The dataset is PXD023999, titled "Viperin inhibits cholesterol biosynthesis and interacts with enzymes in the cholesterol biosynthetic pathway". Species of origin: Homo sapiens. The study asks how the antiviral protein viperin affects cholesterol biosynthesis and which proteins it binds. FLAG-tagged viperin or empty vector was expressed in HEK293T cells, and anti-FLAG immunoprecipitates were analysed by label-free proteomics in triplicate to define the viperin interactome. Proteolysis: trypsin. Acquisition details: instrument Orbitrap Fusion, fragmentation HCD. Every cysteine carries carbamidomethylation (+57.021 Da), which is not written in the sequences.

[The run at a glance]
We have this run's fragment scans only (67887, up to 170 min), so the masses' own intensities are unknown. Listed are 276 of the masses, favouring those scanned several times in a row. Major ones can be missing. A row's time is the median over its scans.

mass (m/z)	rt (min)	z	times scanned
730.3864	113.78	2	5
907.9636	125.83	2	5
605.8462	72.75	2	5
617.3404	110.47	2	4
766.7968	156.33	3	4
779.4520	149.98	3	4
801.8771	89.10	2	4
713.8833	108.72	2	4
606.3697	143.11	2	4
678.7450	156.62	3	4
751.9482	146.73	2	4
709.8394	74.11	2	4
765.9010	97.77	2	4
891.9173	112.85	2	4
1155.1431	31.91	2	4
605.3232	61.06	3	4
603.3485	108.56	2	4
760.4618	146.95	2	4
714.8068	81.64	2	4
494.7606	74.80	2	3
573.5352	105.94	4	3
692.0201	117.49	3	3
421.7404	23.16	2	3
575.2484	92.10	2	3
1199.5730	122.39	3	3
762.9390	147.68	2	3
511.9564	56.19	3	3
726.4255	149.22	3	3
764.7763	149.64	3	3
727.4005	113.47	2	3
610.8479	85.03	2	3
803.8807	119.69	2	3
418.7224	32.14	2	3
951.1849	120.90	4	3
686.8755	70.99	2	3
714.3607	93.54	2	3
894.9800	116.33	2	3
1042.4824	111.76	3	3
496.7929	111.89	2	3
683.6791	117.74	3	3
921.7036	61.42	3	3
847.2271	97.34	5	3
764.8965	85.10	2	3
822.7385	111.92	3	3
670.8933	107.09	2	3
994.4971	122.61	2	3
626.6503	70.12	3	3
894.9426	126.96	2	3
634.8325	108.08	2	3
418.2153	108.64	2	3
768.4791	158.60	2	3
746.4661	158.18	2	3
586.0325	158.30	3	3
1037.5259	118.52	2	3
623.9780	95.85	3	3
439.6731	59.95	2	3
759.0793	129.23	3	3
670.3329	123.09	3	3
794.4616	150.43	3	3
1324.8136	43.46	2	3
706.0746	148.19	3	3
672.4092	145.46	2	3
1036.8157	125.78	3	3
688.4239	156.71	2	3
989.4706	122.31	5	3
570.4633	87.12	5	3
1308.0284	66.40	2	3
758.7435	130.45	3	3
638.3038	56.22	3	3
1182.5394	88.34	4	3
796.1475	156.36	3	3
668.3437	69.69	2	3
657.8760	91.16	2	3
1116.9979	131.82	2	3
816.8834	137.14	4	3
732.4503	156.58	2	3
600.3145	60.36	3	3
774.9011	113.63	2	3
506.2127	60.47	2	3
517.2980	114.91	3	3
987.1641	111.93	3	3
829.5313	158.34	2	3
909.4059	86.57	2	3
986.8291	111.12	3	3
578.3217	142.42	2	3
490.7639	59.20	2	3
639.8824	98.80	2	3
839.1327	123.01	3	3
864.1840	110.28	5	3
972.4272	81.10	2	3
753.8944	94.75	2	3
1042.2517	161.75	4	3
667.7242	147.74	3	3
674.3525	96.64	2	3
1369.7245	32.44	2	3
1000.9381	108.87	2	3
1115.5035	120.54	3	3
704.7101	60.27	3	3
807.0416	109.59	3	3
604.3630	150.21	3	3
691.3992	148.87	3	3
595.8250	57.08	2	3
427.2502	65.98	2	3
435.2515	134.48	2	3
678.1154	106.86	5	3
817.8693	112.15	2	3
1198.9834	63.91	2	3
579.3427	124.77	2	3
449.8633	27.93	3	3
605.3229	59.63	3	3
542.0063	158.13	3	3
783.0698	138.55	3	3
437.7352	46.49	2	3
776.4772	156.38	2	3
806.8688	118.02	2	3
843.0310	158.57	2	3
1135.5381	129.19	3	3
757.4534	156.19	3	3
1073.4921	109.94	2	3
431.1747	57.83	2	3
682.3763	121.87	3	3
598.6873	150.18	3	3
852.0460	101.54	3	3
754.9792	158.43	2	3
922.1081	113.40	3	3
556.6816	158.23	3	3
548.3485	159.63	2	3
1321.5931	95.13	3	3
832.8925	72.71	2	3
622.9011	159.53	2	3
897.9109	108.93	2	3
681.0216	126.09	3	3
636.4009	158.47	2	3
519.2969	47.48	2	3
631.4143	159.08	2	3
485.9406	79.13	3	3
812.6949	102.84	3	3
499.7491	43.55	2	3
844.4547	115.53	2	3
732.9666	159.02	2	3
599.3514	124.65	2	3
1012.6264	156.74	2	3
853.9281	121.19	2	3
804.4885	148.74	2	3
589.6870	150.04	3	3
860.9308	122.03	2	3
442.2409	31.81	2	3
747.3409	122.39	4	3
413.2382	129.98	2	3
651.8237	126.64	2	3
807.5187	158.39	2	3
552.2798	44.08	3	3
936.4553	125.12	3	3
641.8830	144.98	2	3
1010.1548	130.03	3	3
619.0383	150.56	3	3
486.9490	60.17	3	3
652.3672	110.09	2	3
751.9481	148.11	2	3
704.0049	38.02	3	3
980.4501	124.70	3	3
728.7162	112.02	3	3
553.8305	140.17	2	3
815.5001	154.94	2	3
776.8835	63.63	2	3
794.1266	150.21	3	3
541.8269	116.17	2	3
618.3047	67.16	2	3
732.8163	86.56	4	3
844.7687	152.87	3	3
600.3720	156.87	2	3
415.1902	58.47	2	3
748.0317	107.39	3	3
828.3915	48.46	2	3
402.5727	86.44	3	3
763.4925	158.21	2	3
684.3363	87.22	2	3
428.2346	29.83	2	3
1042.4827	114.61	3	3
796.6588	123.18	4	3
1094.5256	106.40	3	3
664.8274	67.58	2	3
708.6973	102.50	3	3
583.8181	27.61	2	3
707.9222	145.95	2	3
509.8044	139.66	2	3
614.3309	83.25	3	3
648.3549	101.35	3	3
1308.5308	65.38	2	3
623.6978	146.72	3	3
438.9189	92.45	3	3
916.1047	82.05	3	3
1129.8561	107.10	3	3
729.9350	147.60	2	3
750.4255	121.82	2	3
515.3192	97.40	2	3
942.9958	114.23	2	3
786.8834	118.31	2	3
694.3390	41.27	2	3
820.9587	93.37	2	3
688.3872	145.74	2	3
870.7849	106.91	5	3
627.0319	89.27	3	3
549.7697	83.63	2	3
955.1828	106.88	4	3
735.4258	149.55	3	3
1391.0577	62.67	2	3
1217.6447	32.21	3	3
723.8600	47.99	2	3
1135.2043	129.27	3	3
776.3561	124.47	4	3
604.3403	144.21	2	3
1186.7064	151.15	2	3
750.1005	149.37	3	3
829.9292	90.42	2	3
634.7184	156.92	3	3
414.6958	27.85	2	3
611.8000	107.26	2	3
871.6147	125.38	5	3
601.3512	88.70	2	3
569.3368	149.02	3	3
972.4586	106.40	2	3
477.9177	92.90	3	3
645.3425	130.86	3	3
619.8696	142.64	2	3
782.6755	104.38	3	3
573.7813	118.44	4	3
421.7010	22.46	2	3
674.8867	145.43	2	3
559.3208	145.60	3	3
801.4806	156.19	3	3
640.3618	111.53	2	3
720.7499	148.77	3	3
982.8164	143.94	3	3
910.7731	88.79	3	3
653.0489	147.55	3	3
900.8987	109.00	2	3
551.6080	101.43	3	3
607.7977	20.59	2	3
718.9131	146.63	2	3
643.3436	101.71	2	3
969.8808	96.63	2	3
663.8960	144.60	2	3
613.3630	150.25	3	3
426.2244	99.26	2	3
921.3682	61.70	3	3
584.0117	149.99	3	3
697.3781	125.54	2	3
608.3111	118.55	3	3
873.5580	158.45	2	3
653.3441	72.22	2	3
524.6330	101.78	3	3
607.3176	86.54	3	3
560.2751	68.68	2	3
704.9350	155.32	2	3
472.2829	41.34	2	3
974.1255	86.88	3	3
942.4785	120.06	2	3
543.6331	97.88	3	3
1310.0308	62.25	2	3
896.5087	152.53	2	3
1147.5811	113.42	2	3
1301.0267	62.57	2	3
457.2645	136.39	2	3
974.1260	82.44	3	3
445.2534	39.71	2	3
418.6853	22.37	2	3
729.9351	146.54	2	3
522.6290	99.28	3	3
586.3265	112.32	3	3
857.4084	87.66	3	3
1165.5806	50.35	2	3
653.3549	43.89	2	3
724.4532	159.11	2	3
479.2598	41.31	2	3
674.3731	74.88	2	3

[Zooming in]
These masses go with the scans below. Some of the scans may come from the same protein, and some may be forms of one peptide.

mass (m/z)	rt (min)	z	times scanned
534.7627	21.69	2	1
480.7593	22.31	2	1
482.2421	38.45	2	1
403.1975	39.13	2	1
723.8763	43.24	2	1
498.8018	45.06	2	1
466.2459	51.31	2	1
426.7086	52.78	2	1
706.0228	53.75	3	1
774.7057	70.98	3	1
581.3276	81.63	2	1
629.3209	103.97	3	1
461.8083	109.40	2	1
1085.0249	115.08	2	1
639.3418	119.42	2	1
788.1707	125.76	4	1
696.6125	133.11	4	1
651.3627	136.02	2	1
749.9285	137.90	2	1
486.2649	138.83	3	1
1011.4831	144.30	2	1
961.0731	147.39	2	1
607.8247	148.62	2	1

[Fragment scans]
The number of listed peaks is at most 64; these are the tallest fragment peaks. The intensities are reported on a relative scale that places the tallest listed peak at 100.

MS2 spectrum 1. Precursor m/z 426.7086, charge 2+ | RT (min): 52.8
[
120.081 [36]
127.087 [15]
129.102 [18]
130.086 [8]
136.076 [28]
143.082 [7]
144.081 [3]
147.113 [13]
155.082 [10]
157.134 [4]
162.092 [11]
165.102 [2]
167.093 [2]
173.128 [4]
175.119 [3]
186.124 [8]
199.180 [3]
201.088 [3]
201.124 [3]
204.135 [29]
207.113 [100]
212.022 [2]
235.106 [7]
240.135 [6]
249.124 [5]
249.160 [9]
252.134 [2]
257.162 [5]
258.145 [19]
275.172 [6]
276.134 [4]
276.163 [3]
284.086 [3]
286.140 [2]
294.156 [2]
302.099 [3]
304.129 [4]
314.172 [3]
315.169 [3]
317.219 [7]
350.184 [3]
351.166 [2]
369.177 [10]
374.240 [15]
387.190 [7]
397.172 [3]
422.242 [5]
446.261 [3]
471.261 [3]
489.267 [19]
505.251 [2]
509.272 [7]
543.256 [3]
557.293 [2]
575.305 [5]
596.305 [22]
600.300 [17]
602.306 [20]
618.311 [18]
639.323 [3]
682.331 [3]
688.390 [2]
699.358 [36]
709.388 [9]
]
Fragment annotation:
120.081 → F immonium
129.102 → y1-H2O
130.086 → y1-NH3
147.113 → y1
186.124 → y2-H2O
204.135 → y2
207.113 → a2
235.106 → b2
286.140 → ADV internal
315.169 → y3-H2O
600.300 → y6-H2O
618.311 → y6
Call: SFADVEGK (fairly high)
Likely interfering peptide: GPPPSWGR (2+, m/z 427.22): b2 155.082, y1 175.119, b3 252.134, y4 505.251, y5 602.306, y6 699.358

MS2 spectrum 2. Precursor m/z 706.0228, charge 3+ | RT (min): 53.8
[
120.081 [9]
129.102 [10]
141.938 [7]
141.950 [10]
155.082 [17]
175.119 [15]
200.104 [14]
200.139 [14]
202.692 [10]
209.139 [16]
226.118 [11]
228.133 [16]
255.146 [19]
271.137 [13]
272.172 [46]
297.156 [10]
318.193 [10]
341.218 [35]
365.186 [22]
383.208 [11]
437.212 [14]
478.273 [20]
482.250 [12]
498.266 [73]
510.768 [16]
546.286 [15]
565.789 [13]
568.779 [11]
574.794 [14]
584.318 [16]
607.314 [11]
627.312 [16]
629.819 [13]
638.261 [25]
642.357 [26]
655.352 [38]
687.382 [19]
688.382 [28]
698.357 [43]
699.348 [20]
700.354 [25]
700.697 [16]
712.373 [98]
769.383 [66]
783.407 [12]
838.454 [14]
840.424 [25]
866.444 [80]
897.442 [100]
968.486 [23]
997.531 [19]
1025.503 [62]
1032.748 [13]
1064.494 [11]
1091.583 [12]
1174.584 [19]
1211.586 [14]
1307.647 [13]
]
Fragment annotation:
155.082 → GP internal
175.119 → y1
200.104 → AAG internal
226.118 → AGP internal
255.146 → y2-NH3
272.172 → y2
297.156 → AAGP internal
383.208 → y3-H2O
437.212 → PGPGAG internal
482.250 → b11 2+
498.266 → y4
510.768 → b12 2+
546.286 → b13 2+
565.789 → b14-H2O 2+
568.779 → y13-NH3 2+
574.794 → b14 2+
584.318 → b6
627.312 → y5
629.819 → b16-H2O 2+
655.352 → b7
698.357 → y6
700.354 → precursor-NH3 3+
712.373 → b8
769.383 → y7
838.454 → a10
840.424 → y8
866.444 → b10
897.442 → y9
968.486 → y10
1025.503 → y11
1307.647 → y15
Call: LRGDAAAGPGPGAGAGAAAEPEPR (high)

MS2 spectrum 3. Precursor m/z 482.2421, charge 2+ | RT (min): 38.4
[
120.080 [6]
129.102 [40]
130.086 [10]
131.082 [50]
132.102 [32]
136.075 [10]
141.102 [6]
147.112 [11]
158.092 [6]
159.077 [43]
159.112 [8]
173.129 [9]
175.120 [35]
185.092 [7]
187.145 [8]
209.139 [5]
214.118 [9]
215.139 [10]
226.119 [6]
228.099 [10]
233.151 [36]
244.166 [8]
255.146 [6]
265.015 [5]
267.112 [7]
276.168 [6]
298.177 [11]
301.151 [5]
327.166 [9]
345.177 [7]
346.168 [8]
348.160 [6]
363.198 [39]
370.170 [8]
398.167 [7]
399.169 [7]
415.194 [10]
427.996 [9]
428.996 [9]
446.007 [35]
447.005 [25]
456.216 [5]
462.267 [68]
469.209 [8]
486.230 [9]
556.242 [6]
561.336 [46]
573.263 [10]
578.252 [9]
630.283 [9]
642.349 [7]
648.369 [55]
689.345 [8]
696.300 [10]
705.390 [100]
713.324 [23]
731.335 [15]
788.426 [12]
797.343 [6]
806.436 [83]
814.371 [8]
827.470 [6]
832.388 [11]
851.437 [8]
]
Fragment annotation:
132.102 → y1
215.139 → y2-H2O
226.119 → b2-H2O
233.151 → y2
301.151 → b3
398.167 → b4-NH3
415.194 → b4
469.209 → b5-NH3
486.230 → b5
556.242 → b6-NH3
573.263 → b6
630.283 → b7
713.324 → b8-H2O
731.335 → b8
814.371 → b9-H2O
832.388 → b9
Call: KDGNASGTTL (high)

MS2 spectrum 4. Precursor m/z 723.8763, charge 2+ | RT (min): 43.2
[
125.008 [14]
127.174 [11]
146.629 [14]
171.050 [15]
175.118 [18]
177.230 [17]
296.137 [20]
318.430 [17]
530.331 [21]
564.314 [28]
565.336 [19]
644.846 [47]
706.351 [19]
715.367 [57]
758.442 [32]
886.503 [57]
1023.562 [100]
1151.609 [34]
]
Fragment annotation:
175.118 → y1
296.137 → b3
530.331 → y4
644.846 → y10 2+
715.367 → precursor-NH3 2+
758.442 → y6
886.503 → y7
1023.562 → y8
1151.609 → y9
Call: GTHQHQVELIER (high)

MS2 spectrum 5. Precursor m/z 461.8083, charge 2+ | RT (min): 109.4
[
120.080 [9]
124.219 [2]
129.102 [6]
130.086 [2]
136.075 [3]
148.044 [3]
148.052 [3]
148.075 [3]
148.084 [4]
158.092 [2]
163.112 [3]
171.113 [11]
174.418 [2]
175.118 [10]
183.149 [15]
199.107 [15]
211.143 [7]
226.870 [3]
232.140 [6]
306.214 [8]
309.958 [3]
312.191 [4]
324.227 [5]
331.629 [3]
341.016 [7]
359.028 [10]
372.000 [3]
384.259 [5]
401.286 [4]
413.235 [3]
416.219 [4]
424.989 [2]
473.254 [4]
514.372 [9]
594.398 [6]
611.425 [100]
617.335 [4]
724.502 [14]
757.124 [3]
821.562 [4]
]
Fragment annotation:
158.092 → y1-NH3
171.113 → a2
175.118 → y1
183.149 → PI-CO internal
199.107 → b2
211.143 → PI internal
306.214 → y5 2+
312.191 → b3
324.227 → IPL internal
384.259 → y3-NH3
401.286 → y3
514.372 → y4
594.398 → y5-NH3
611.425 → y5
724.502 → y6
821.562 → y7
Call: TPIPLLLR (high)

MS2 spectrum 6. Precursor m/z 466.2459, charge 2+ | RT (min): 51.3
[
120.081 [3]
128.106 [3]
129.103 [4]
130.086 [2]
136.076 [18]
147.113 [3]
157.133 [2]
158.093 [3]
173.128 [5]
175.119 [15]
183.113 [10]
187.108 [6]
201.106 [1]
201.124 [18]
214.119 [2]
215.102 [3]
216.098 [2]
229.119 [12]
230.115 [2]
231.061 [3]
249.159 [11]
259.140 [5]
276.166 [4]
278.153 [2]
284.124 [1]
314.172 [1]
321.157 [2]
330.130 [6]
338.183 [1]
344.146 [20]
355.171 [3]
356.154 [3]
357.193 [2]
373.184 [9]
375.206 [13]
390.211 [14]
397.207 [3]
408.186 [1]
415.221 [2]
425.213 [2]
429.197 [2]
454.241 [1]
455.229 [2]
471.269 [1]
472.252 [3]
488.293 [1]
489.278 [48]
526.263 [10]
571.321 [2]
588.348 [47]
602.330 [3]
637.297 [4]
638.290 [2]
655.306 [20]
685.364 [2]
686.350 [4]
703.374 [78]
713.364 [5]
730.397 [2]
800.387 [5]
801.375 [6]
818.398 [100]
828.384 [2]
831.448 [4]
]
Fragment annotation:
158.093 → y1-NH3
175.119 → y1
187.108 → DV-CO internal
201.124 → a2
214.119 → VN internal
215.102 → DV internal
216.098 → NT internal
229.119 → b2
231.061 → DD internal
259.140 → y2-NH3
276.166 → y2
314.172 → DVV internal
330.130 → DDV internal
344.146 → b3
373.184 → y3-NH3
390.211 → y3
429.197 → DDVV internal
471.269 → y4-H2O
472.252 → y4-NH3
489.278 → y4
571.321 → y5-NH3
588.348 → y5
685.364 → y6-H2O
686.350 → y6-NH3
703.374 → y6
800.387 → y7-H2O
801.375 → y7-NH3
818.398 → y7
Call: IDDVVNTR (high)

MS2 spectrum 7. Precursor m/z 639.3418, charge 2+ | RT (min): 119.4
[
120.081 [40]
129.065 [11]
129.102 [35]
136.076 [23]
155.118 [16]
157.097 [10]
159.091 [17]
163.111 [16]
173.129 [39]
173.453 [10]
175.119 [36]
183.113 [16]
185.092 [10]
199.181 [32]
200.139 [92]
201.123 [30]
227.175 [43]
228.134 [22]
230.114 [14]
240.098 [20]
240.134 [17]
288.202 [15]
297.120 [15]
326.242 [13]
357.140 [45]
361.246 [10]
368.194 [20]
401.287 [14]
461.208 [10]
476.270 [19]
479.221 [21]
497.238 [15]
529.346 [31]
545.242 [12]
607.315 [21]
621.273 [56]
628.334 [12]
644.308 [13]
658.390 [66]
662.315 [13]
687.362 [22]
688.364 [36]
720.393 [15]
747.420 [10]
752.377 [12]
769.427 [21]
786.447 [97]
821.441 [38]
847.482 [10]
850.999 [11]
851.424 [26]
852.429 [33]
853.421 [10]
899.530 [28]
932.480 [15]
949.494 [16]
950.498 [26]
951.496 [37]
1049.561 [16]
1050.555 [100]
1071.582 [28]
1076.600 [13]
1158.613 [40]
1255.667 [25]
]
Fragment annotation:
129.102 → y1-H2O
200.139 → a2
228.134 → b2
361.246 → y3
461.208 → TLMD internal
476.270 → y4
607.315 → y5
720.393 → y6
821.441 → y7
932.480 → y8-NH3
949.494 → y8
1050.555 → y9
Call: NITQTLMDTLK (high)

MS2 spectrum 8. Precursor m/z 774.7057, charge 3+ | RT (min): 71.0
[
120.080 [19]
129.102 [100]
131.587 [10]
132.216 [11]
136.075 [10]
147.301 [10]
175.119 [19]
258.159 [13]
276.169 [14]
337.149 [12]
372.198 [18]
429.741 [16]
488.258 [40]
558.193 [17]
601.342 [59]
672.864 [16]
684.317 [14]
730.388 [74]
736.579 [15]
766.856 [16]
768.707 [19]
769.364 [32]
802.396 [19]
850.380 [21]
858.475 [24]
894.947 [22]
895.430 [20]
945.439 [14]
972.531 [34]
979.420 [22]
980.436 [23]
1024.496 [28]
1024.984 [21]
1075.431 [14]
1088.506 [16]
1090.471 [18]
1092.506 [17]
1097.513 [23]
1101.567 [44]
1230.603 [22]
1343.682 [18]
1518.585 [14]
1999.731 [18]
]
Fragment annotation:
120.080 → F immonium
175.119 → y1
258.159 → b2-H2O
276.169 → b2
429.741 → y7 2+
488.258 → y4
601.342 → y5
730.388 → y6
768.707 → precursor-H2O 3+
850.380 → b7
858.475 → y7
894.947 → y15 2+
972.531 → y8
979.420 → b8
1088.506 → y18-H2O 2+
1092.506 → b9
1097.513 → y18 2+
1101.567 → y9
1230.603 → y10
1343.682 → y11
Call: KFEEMNAELEENKELAQNR (high)

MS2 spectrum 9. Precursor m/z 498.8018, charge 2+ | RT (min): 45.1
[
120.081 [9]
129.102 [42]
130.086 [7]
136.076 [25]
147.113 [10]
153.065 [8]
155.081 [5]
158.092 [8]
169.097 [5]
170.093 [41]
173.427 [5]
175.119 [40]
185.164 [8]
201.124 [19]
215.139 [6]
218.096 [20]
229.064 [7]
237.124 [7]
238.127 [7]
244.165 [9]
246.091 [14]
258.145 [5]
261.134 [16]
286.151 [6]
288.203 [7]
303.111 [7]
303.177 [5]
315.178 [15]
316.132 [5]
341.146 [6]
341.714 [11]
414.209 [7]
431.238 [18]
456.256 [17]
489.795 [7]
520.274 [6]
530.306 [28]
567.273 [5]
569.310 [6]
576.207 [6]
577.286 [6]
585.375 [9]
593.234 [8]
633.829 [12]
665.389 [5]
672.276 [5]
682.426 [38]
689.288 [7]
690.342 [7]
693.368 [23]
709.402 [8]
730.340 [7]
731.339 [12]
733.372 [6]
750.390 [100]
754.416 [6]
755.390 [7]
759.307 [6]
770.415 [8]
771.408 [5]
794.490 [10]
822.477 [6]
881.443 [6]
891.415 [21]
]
Fragment annotation: no assignments
Call: no peptide assigned
A peptide near this m/z would explain some peaks: NMGYVQQR (2+, m/z 498.24): y1 175.119, b2 246.091, b3 303.111, y2 303.177, y3 431.238, y4 530.306, y5 693.368, y6 750.390

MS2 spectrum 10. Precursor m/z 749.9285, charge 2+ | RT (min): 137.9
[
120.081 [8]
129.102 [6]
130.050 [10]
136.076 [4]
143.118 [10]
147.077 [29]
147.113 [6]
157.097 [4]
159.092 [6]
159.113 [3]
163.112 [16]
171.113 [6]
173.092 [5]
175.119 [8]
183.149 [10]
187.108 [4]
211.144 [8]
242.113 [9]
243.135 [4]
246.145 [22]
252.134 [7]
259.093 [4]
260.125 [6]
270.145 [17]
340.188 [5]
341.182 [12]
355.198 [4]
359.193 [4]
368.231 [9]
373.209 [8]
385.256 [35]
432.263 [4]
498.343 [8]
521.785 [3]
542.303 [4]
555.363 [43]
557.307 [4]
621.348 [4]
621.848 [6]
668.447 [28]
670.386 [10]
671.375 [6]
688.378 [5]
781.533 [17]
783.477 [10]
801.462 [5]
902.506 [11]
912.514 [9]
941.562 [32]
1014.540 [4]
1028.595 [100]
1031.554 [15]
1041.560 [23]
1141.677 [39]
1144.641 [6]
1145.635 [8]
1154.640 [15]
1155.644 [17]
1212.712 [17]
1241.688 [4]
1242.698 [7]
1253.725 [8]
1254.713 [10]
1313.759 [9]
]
Fragment annotation:
130.050 → y1-NH3
147.077 → y1
246.145 → y2
557.307 → b6
670.386 → b7
783.477 → b8
912.514 → b9
1041.560 → b10
1154.640 → b11
1155.644 → b11 isotope
1253.725 → b12
Call: KGGISNILEELVVQ (high)

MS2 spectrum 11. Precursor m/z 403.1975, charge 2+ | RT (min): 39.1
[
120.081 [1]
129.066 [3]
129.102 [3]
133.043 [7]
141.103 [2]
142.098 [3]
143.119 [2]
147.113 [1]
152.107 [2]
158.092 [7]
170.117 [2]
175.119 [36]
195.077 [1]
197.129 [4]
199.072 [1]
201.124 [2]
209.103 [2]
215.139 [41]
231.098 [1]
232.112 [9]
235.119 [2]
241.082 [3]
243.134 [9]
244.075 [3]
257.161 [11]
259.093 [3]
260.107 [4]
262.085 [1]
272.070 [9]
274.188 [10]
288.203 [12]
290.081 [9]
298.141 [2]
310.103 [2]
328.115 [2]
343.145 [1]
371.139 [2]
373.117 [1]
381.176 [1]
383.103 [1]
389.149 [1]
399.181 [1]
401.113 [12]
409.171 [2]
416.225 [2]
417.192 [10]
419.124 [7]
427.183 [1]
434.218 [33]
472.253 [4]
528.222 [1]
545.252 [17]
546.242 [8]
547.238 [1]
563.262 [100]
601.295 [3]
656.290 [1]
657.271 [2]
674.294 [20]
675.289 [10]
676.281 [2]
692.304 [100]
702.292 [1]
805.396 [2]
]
Fragment annotation:
158.092 → y1-NH3
175.119 → y1
215.139 → a2
243.134 → b2
389.149 → AAMD internal
545.252 → y5-H2O
546.242 → y5-NH3
563.262 → y5
674.294 → y6-H2O
675.289 → y6-NH3
692.304 → y6
Call: IEAAMDR (very low); or LEEAGMR (very low)

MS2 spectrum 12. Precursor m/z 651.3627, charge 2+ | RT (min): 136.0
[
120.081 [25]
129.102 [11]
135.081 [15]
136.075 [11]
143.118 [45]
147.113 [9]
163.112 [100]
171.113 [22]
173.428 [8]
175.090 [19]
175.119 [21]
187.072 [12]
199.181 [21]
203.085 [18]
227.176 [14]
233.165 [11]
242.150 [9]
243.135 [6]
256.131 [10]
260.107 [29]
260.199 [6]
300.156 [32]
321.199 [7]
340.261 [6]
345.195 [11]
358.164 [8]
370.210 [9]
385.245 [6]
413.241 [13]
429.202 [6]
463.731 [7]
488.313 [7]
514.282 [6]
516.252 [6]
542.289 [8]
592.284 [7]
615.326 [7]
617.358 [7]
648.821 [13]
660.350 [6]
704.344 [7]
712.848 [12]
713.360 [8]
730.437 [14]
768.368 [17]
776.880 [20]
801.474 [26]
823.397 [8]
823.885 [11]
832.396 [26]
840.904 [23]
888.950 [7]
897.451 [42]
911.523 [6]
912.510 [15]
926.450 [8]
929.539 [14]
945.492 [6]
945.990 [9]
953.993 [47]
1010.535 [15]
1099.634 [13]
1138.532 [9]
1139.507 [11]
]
Fragment annotation:
129.102 → y1-H2O
147.113 → y1
175.090 → a2
203.085 → b2
260.107 → b3
260.199 → y2
488.313 → y4
617.358 → y5
730.437 → y6
801.474 → y7
911.523 → y8-H2O
912.510 → y8-NH3
929.539 → y8
1099.634 → y10
Call: MAGLQALEDIIK (high)

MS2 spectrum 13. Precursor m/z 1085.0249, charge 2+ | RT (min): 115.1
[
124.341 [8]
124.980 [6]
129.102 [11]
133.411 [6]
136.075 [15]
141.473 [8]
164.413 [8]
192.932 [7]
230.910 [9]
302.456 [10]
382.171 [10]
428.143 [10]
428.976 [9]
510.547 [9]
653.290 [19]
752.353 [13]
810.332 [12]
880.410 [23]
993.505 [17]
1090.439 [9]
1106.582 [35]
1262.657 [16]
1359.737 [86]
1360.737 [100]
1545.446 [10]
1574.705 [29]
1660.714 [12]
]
Fragment annotation: no assignments
Call: no reliable match

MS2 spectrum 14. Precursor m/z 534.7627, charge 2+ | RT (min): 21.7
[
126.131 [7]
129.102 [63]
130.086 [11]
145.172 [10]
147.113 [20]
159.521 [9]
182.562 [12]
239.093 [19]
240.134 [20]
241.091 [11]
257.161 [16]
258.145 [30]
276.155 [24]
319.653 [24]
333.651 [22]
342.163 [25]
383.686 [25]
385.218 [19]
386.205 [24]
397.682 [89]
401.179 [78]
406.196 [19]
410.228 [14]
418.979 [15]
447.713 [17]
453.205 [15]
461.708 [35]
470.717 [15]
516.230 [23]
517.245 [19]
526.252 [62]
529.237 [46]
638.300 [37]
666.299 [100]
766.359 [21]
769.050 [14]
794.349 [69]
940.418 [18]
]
Fragment annotation:
129.102 → y1-H2O
130.086 → y1-NH3
147.113 → y1
257.161 → y2-H2O
258.145 → y2-NH3
333.651 → b5 2+
385.218 → y3-H2O
386.205 → y3-NH3
397.682 → b6 2+
401.179 → b3
447.713 → y7-H2O 2+
453.205 → b7-NH3 2+
461.708 → b7 2+
526.252 → precursor-NH3 2+
529.237 → b4
638.300 → a5
666.299 → b5
766.359 → y6-NH3
794.349 → b6
Call: REDQHQQK (fairly high)

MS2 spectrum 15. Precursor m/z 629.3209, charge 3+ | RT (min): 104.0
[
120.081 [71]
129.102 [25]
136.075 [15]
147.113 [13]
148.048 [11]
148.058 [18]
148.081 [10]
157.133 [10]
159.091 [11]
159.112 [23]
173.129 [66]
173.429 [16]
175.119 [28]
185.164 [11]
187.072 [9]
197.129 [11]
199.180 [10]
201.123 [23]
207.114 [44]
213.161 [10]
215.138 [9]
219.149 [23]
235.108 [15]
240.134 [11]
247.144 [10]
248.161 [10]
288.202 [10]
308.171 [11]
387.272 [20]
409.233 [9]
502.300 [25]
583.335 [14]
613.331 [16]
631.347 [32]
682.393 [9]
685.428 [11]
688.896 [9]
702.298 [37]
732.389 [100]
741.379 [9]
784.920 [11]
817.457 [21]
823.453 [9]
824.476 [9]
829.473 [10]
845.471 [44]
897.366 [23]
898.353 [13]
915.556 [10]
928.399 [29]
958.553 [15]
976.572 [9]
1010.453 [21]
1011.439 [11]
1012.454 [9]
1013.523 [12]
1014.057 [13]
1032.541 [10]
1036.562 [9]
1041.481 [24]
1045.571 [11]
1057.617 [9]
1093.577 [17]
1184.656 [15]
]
Fragment annotation:
120.081 → F immonium
175.119 → y1
185.164 → VI-CO internal
197.129 → LT-H2O internal
207.114 → a2
213.161 → VI internal
215.138 → LT internal
219.149 → FV-CO internal
235.108 → b2
247.144 → FV internal
288.202 → y2
308.171 → VAH internal
387.272 → y3
502.300 → y4
613.331 → y5-H2O
631.347 → y5
702.298 → b6
732.389 → y6
741.379 → y12 2+
845.471 → y7
928.399 → b8
958.553 → y8
1041.481 → b9
1184.656 → y10
Call: SFVAHCPELLTEDVIR (high)

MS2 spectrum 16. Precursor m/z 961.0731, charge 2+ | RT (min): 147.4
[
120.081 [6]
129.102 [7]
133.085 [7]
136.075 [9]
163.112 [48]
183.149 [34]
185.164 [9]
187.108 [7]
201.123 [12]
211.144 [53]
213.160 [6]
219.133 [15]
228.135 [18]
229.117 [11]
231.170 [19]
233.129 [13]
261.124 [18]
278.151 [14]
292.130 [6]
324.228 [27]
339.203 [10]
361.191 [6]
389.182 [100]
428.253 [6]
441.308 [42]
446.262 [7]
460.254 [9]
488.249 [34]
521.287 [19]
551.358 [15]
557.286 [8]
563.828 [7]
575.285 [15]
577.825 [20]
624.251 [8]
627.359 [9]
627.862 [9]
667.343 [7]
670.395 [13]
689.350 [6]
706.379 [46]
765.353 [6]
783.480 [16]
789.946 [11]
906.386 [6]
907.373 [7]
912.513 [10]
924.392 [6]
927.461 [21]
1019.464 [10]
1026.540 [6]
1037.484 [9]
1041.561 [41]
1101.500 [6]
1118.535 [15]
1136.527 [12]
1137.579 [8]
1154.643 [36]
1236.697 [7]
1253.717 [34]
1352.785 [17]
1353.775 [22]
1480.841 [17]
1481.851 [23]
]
Relative to scan 10, the neutral mass is about 422.29 Da heavier. Recurring here: that scan's b7, b8, b9, b10, b11 and b12.
Fragment annotation:
213.160 → y2-H2O
228.135 → GGI internal
231.170 → y2
324.228 → PLL internal
339.203 → b4-NH3
428.253 → ISNI internal
441.308 → y4
521.287 → b10 2+
577.825 → b11 2+
627.359 → b12 2+
627.862 → b12 2+ isotope
670.395 → b7
783.480 → b8
912.513 → b9
1041.561 → b10
1154.643 → b11
1236.697 → b12-NH3
1253.717 → b12
1352.785 → b13
1480.841 → b14
1481.851 → b14 isotope
Call: KGGISNILEELVVQPLLV (high)

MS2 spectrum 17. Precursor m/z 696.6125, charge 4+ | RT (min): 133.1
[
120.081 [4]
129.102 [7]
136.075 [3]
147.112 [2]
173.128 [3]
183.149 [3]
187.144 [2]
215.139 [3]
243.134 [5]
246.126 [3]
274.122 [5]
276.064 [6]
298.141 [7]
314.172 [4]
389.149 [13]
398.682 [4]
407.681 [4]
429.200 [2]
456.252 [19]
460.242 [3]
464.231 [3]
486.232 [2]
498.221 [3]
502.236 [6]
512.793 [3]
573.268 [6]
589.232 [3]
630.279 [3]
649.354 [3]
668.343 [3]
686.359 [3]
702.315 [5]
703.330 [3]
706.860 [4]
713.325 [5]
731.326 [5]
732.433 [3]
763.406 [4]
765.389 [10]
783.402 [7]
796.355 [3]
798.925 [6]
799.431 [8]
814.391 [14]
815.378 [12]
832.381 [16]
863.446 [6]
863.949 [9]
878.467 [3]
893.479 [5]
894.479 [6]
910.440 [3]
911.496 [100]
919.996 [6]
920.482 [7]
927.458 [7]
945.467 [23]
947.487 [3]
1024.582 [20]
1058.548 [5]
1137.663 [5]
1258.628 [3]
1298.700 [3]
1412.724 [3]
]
Against scan 3, the neutral mass is about 1819.95 Da heavier. The peaks in common include scan 3's b5, b6, b7, b8 and b9.
Fragment annotation:
129.102 → y1-H2O
147.112 → y1
187.144 → TL-CO internal
215.139 → TL internal
243.134 → LE internal
246.126 → CI-CO internal
274.122 → CI internal
276.064 → DC internal
314.172 → LEA internal
389.149 → LDC internal
429.200 → EALD internal
456.252 → y8 2+
460.242 → y4
464.231 → b10-H2O 2+
486.232 → b5
502.236 → LDCI internal
512.793 → y9 2+
573.268 → b6
630.279 → b7
649.354 → y11 2+
686.359 → b14 2+
706.860 → y12 2+
713.325 → b8-H2O
731.326 → b8
763.406 → y13 2+
798.925 → y14 2+
799.431 → y14 2+ isotope
815.378 → b16-NH3 2+
832.381 → b9
863.446 → y15 2+
863.949 → y15 2+ isotope
893.479 → y8-H2O
911.496 → y8
919.996 → y16 2+
927.458 → b10-H2O
945.467 → b10
1024.582 → y9
1058.548 → b11
1137.663 → y10
1258.628 → b13
1412.724 → y12
Call: KDGNASGTTLLEALDCILPPTRPTDK (high)

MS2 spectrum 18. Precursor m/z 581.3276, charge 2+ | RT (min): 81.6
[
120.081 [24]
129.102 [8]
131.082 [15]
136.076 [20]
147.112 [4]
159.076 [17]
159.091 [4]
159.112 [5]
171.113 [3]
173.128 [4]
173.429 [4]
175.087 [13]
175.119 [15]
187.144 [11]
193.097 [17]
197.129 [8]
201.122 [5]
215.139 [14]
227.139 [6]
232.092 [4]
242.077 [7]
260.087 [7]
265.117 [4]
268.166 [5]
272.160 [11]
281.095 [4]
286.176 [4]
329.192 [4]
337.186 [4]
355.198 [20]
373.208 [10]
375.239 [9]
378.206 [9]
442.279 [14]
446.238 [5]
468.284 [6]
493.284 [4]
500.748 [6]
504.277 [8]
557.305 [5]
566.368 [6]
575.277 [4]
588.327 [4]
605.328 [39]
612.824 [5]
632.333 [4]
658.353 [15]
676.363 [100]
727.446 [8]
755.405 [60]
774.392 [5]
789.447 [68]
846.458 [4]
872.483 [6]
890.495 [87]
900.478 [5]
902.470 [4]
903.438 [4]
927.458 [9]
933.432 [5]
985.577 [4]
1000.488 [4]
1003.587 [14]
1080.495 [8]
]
Fragment annotation:
131.082 → a2
159.076 → b2
173.128 → TV-CO internal
175.119 → y1
187.144 → LT-CO internal
197.129 → LT-H2O internal
201.122 → TV internal
215.139 → LT internal
268.166 → ALT-H2O internal
272.160 → b3
286.176 → ALT internal
355.198 → b4-H2O
373.208 → b4
375.239 → y3
468.284 → b5-H2O
493.284 → y9-H2O 2+
504.277 → y4
605.328 → y5
658.353 → y6-H2O
676.363 → y6
789.447 → y7
872.483 → y8-H2O
890.495 → y8
985.577 → y9-H2O
1003.587 → y9
Call: SALTLATETVR (high)

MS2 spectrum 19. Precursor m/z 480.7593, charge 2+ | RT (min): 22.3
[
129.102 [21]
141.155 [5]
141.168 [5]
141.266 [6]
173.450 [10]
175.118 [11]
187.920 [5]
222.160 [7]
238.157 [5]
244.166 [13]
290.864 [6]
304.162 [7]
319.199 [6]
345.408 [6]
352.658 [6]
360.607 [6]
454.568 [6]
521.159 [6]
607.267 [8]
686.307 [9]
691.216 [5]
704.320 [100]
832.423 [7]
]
Fragment annotation:
175.118 → y1
304.162 → y2
352.658 → y6 2+
607.267 → y5
686.307 → y6-H2O
704.320 → y6
832.423 → y7
Call: KKPSSEER (high)

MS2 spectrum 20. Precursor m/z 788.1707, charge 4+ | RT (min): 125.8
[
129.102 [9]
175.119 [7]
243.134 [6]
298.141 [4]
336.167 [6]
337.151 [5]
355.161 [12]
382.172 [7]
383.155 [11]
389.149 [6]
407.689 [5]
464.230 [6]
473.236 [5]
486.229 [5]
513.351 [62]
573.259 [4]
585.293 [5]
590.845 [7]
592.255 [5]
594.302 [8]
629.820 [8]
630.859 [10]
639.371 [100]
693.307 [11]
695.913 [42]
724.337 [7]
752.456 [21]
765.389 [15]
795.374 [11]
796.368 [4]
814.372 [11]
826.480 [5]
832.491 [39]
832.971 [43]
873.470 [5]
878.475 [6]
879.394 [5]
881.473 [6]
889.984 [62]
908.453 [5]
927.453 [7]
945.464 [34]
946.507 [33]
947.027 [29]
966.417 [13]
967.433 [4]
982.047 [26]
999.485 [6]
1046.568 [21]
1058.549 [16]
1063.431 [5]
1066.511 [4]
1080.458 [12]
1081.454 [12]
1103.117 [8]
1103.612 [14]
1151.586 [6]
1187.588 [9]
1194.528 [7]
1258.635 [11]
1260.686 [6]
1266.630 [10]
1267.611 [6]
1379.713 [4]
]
Compared with scan 17, the neutral mass is about 366.23 Da heavier. Recurring here: scan 17's b5, b6, b10, b11 and b13. Moved by the same mass, divided by the ion's charge: scan 17's y1 to 513.351 (y4 here), y4 to 826.480 (y7 here), y8 2+ to 639.371 (y11 2+ here), y9 2+ to 695.913 (y12 2+ here), y12 2+ to 889.984 (y15 2+ here).
Fragment annotation:
175.119 → y1
243.134 → LE internal
389.149 → LDC internal
407.689 → b9-H2O 2+
464.230 → b10-H2O 2+
473.236 → b10 2+
486.229 → b5
513.351 → y4
573.259 → b6
585.293 → b12-H2O 2+
590.845 → y10 2+
594.302 → b12 2+
629.820 → b13 2+
630.859 → y11-NH3 2+
639.371 → y11 2+
695.913 → y12 2+
752.456 → y13 2+
814.372 → b9-H2O
826.480 → y7
881.473 → y15-NH3 2+
889.984 → y15 2+
927.453 → b10-H2O
945.464 → b10
982.047 → y17 2+
1046.568 → y18 2+
1058.549 → b11
1103.117 → y19 2+
1103.612 → y19 2+ isotope
1187.588 → b12
1258.635 → b13
1260.686 → y22 2+
Call: KDGNASGTTLLEALDCILPPTRPTDKPLR (high)

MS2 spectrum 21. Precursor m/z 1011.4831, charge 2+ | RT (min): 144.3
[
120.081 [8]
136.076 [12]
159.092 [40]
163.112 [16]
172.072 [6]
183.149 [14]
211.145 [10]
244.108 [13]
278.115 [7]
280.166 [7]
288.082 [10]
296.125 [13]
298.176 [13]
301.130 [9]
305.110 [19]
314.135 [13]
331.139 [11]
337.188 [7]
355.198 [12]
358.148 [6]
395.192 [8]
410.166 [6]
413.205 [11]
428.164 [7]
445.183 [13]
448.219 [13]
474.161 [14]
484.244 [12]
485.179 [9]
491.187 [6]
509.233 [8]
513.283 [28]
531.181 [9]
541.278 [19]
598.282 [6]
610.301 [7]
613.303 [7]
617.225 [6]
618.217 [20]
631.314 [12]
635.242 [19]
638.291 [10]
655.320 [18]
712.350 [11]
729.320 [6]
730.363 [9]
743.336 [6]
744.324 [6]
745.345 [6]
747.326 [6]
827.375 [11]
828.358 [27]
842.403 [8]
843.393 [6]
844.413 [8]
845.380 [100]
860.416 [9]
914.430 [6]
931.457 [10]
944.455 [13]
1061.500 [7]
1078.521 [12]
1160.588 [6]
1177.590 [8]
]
Fragment annotation:
120.081 → F immonium
136.076 → Y immonium
159.092 → W immonium
172.072 → NG internal
183.149 → PI-CO internal
211.145 → PI internal
244.108 → GW internal
278.115 → YN internal
280.166 → PIS-H2O internal
288.082 → y3-NH3
296.125 → PDT-H2O internal
298.176 → PIS internal
301.130 → WN internal
305.110 → y3
314.135 → PDT internal
331.139 → SGW internal
355.198 → PISG internal
413.205 → PDTV internal
445.183 → SGWN internal
448.219 → b4
474.161 → y4-NH3
484.244 → PDTVA internal
491.187 → y4
531.181 → y5-NH3
541.278 → PISGW internal
618.217 → y6-NH3
631.314 → PDTVAF internal
635.242 → y6
655.320 → PISGWN internal
743.336 → b7-H2O
744.324 → b7-NH3
827.375 → y8-H2O
828.358 → y8-NH3
842.403 → b8-H2O
843.393 → b8-NH3
845.380 → y8
860.416 → b8
914.430 → b9-NH3
931.457 → b9
944.455 → y9
1061.500 → b10-NH3
1078.521 → b10
1177.590 → b11
Call: IGYNPDTVAFVPISGWNGD (fairly high)

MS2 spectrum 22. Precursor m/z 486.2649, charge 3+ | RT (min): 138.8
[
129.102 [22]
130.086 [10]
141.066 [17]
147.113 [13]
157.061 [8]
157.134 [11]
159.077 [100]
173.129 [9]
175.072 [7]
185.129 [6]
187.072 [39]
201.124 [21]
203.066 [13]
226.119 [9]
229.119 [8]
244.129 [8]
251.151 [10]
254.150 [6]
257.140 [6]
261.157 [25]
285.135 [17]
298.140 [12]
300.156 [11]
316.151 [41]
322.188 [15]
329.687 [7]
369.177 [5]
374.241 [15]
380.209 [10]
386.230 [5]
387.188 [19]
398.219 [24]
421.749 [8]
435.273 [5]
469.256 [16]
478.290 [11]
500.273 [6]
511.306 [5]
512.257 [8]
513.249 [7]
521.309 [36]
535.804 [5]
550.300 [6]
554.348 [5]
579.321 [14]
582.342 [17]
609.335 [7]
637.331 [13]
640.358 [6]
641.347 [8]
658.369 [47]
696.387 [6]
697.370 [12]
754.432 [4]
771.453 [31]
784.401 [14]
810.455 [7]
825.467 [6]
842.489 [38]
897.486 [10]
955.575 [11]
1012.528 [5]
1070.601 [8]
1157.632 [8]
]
Fragment annotation:
129.102 → y1-H2O
130.086 → y1-NH3
147.113 → y1
157.134 → AL-CO internal
159.077 → a2
173.129 → LS-CO internal
175.072 → SD-CO internal
185.129 → AL internal
187.072 → b2
201.124 → LS internal
203.066 → SD internal
229.119 → DL internal
244.129 → y2-NH3
251.151 → LH internal
257.140 → HF-CO internal
261.157 → y2
285.135 → HF internal
298.140 → LSD-H2O internal
300.156 → b3
316.151 → LSD internal
322.188 → ALH internal
329.687 → y5 2+
369.177 → b4-H2O
374.241 → y3
386.230 → y6 2+
387.188 → b4
398.219 → LHF internal
421.749 → y7 2+
435.273 → LALH internal
469.256 → ALHF internal
478.290 → y8 2+
511.306 → LHFL internal
521.309 → y4
535.804 → y9 2+
579.321 → y10 2+
641.347 → y5-NH3
658.369 → y5
754.432 → y6-NH3
771.453 → y6
825.467 → y7-NH3
842.489 → y7
955.575 → y8
1070.601 → y9
1157.632 → y10
Call: DALSDLALHFLNK (high)

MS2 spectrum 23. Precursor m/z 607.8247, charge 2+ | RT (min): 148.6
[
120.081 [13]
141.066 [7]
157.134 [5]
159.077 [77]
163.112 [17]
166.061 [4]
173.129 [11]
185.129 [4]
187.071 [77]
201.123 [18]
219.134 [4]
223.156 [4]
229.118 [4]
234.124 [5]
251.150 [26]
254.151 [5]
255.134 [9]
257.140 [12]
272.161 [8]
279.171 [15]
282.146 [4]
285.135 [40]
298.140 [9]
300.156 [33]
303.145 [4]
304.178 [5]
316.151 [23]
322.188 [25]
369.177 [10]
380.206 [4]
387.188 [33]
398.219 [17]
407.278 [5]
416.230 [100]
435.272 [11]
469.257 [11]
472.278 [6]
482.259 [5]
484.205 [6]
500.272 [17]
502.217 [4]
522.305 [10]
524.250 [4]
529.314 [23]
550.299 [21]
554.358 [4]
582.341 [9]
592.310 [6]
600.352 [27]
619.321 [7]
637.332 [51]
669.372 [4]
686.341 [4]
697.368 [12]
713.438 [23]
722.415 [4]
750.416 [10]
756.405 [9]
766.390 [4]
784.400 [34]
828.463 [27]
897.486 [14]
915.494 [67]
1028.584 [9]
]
Against scan 22, this peptide measures about 242.14 Da lighter. Recurring here: scan 22's b2, b3 and b4. Moved by the same mass: that scan's y4 to 279.171 (y2 here), y5 to 416.230 (y3 here), y6 to 529.314 (y4 here), y7 to 600.352 (y5 here), y8 to 713.438 (y6 here).
Fragment annotation:
120.081 → F immonium
157.134 → AL-CO internal
159.077 → a2
173.129 → LS-CO internal
185.129 → AL internal
187.071 → b2
201.123 → LS internal
223.156 → LH-CO internal
229.118 → DL internal
251.150 → LH internal
257.140 → HF-CO internal
272.161 → a3
279.171 → y2
282.146 → b3-H2O
285.135 → HF internal
298.140 → LSD-H2O internal
300.156 → b3
316.151 → LSD internal
322.188 → ALH internal
369.177 → b4-H2O
387.188 → b4
398.219 → y3-H2O
416.230 → y3
435.272 → LALH internal
469.257 → ALHF internal
484.205 → b5-H2O
502.217 → b5
529.314 → y4
600.352 → y5
686.341 → b7
713.438 → y6
828.463 → y7
897.486 → y8-H2O
915.494 → y8
1028.584 → y9
Call: DALSDLALHFL (high)

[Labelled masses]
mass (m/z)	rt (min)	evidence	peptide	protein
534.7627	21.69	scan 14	REDQHQQK	NSRP1
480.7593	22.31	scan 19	KKPSSEER	PSIP1
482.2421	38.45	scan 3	KDGNASGTTL	EEF1A1 (or a close relative)
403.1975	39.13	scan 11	IEAAMDR (only a guess)	-
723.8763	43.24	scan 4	GTHQHQVELIER	RNF20
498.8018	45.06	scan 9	no label	-
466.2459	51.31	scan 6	IDDVVNTR	CCT4
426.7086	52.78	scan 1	SFADVEGK	THADA
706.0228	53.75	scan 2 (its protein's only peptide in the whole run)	LRGDAAAGPGPGAGAGAAAEPEPR	NXN (rests on one peptide)
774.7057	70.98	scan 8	KFEEMNAELEENKELAQNR	RNF20
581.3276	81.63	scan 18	SALTLATETVR	CCT4
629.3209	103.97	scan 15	SFVAHCPELLTEDVIR	HEATR5B
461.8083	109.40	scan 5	TPIPLLLR	SRCAP
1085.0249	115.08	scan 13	no label	-
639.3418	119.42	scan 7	NITQTLMDTLK	RAB3GAP2
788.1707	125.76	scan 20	KDGNASGTTLLEALDCILPPTRPTDKPLR	EEF1A1 (or a close relative)
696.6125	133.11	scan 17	KDGNASGTTLLEALDCILPPTRPTDK	EEF1A1 (or a close relative)
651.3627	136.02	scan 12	MAGLQALEDIIK	HEATR5B
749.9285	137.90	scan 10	KGGISNILEELVVQ	CCT4
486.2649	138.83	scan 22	DALSDLALHFLNK	CCT4
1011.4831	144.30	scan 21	IGYNPDTVAFVPISGWNGD	EEF1A1 (or a close relative)
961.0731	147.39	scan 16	KGGISNILEELVVQPLLV	CCT4
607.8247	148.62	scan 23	DALSDLALHFL	CCT4

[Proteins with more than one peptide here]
- Scans 3, 17, 20 and 21: 4 peptides of Elongation factor 1-alpha 1 (EEF1A1, P68104). These scans cover residues 181-199 and 219-247 of its 462 residues. Each could also come from a close relative.
- Scans 4 and 8: 2 peptides of E3 ubiquitin-protein ligase BRE1A (RNF20, Q5VTR2). These scans cover residues 324-342 and 414-425 of its 975 residues.
- Scans 6, 10, 16, 18, 22 and 23: 6 peptides of T-complex protein 1 subunit delta (CCT4, P50991). These scans cover residues 307-319, 497-514, 517-527 and 532-539 of its 539 residues.
- Scans 12 and 15: 2 peptides of HEAT repeat-containing protein 5B (HEATR5B, Q9P2D3). These scans cover residues 620-635 and 1312-1323 of its 2071 residues.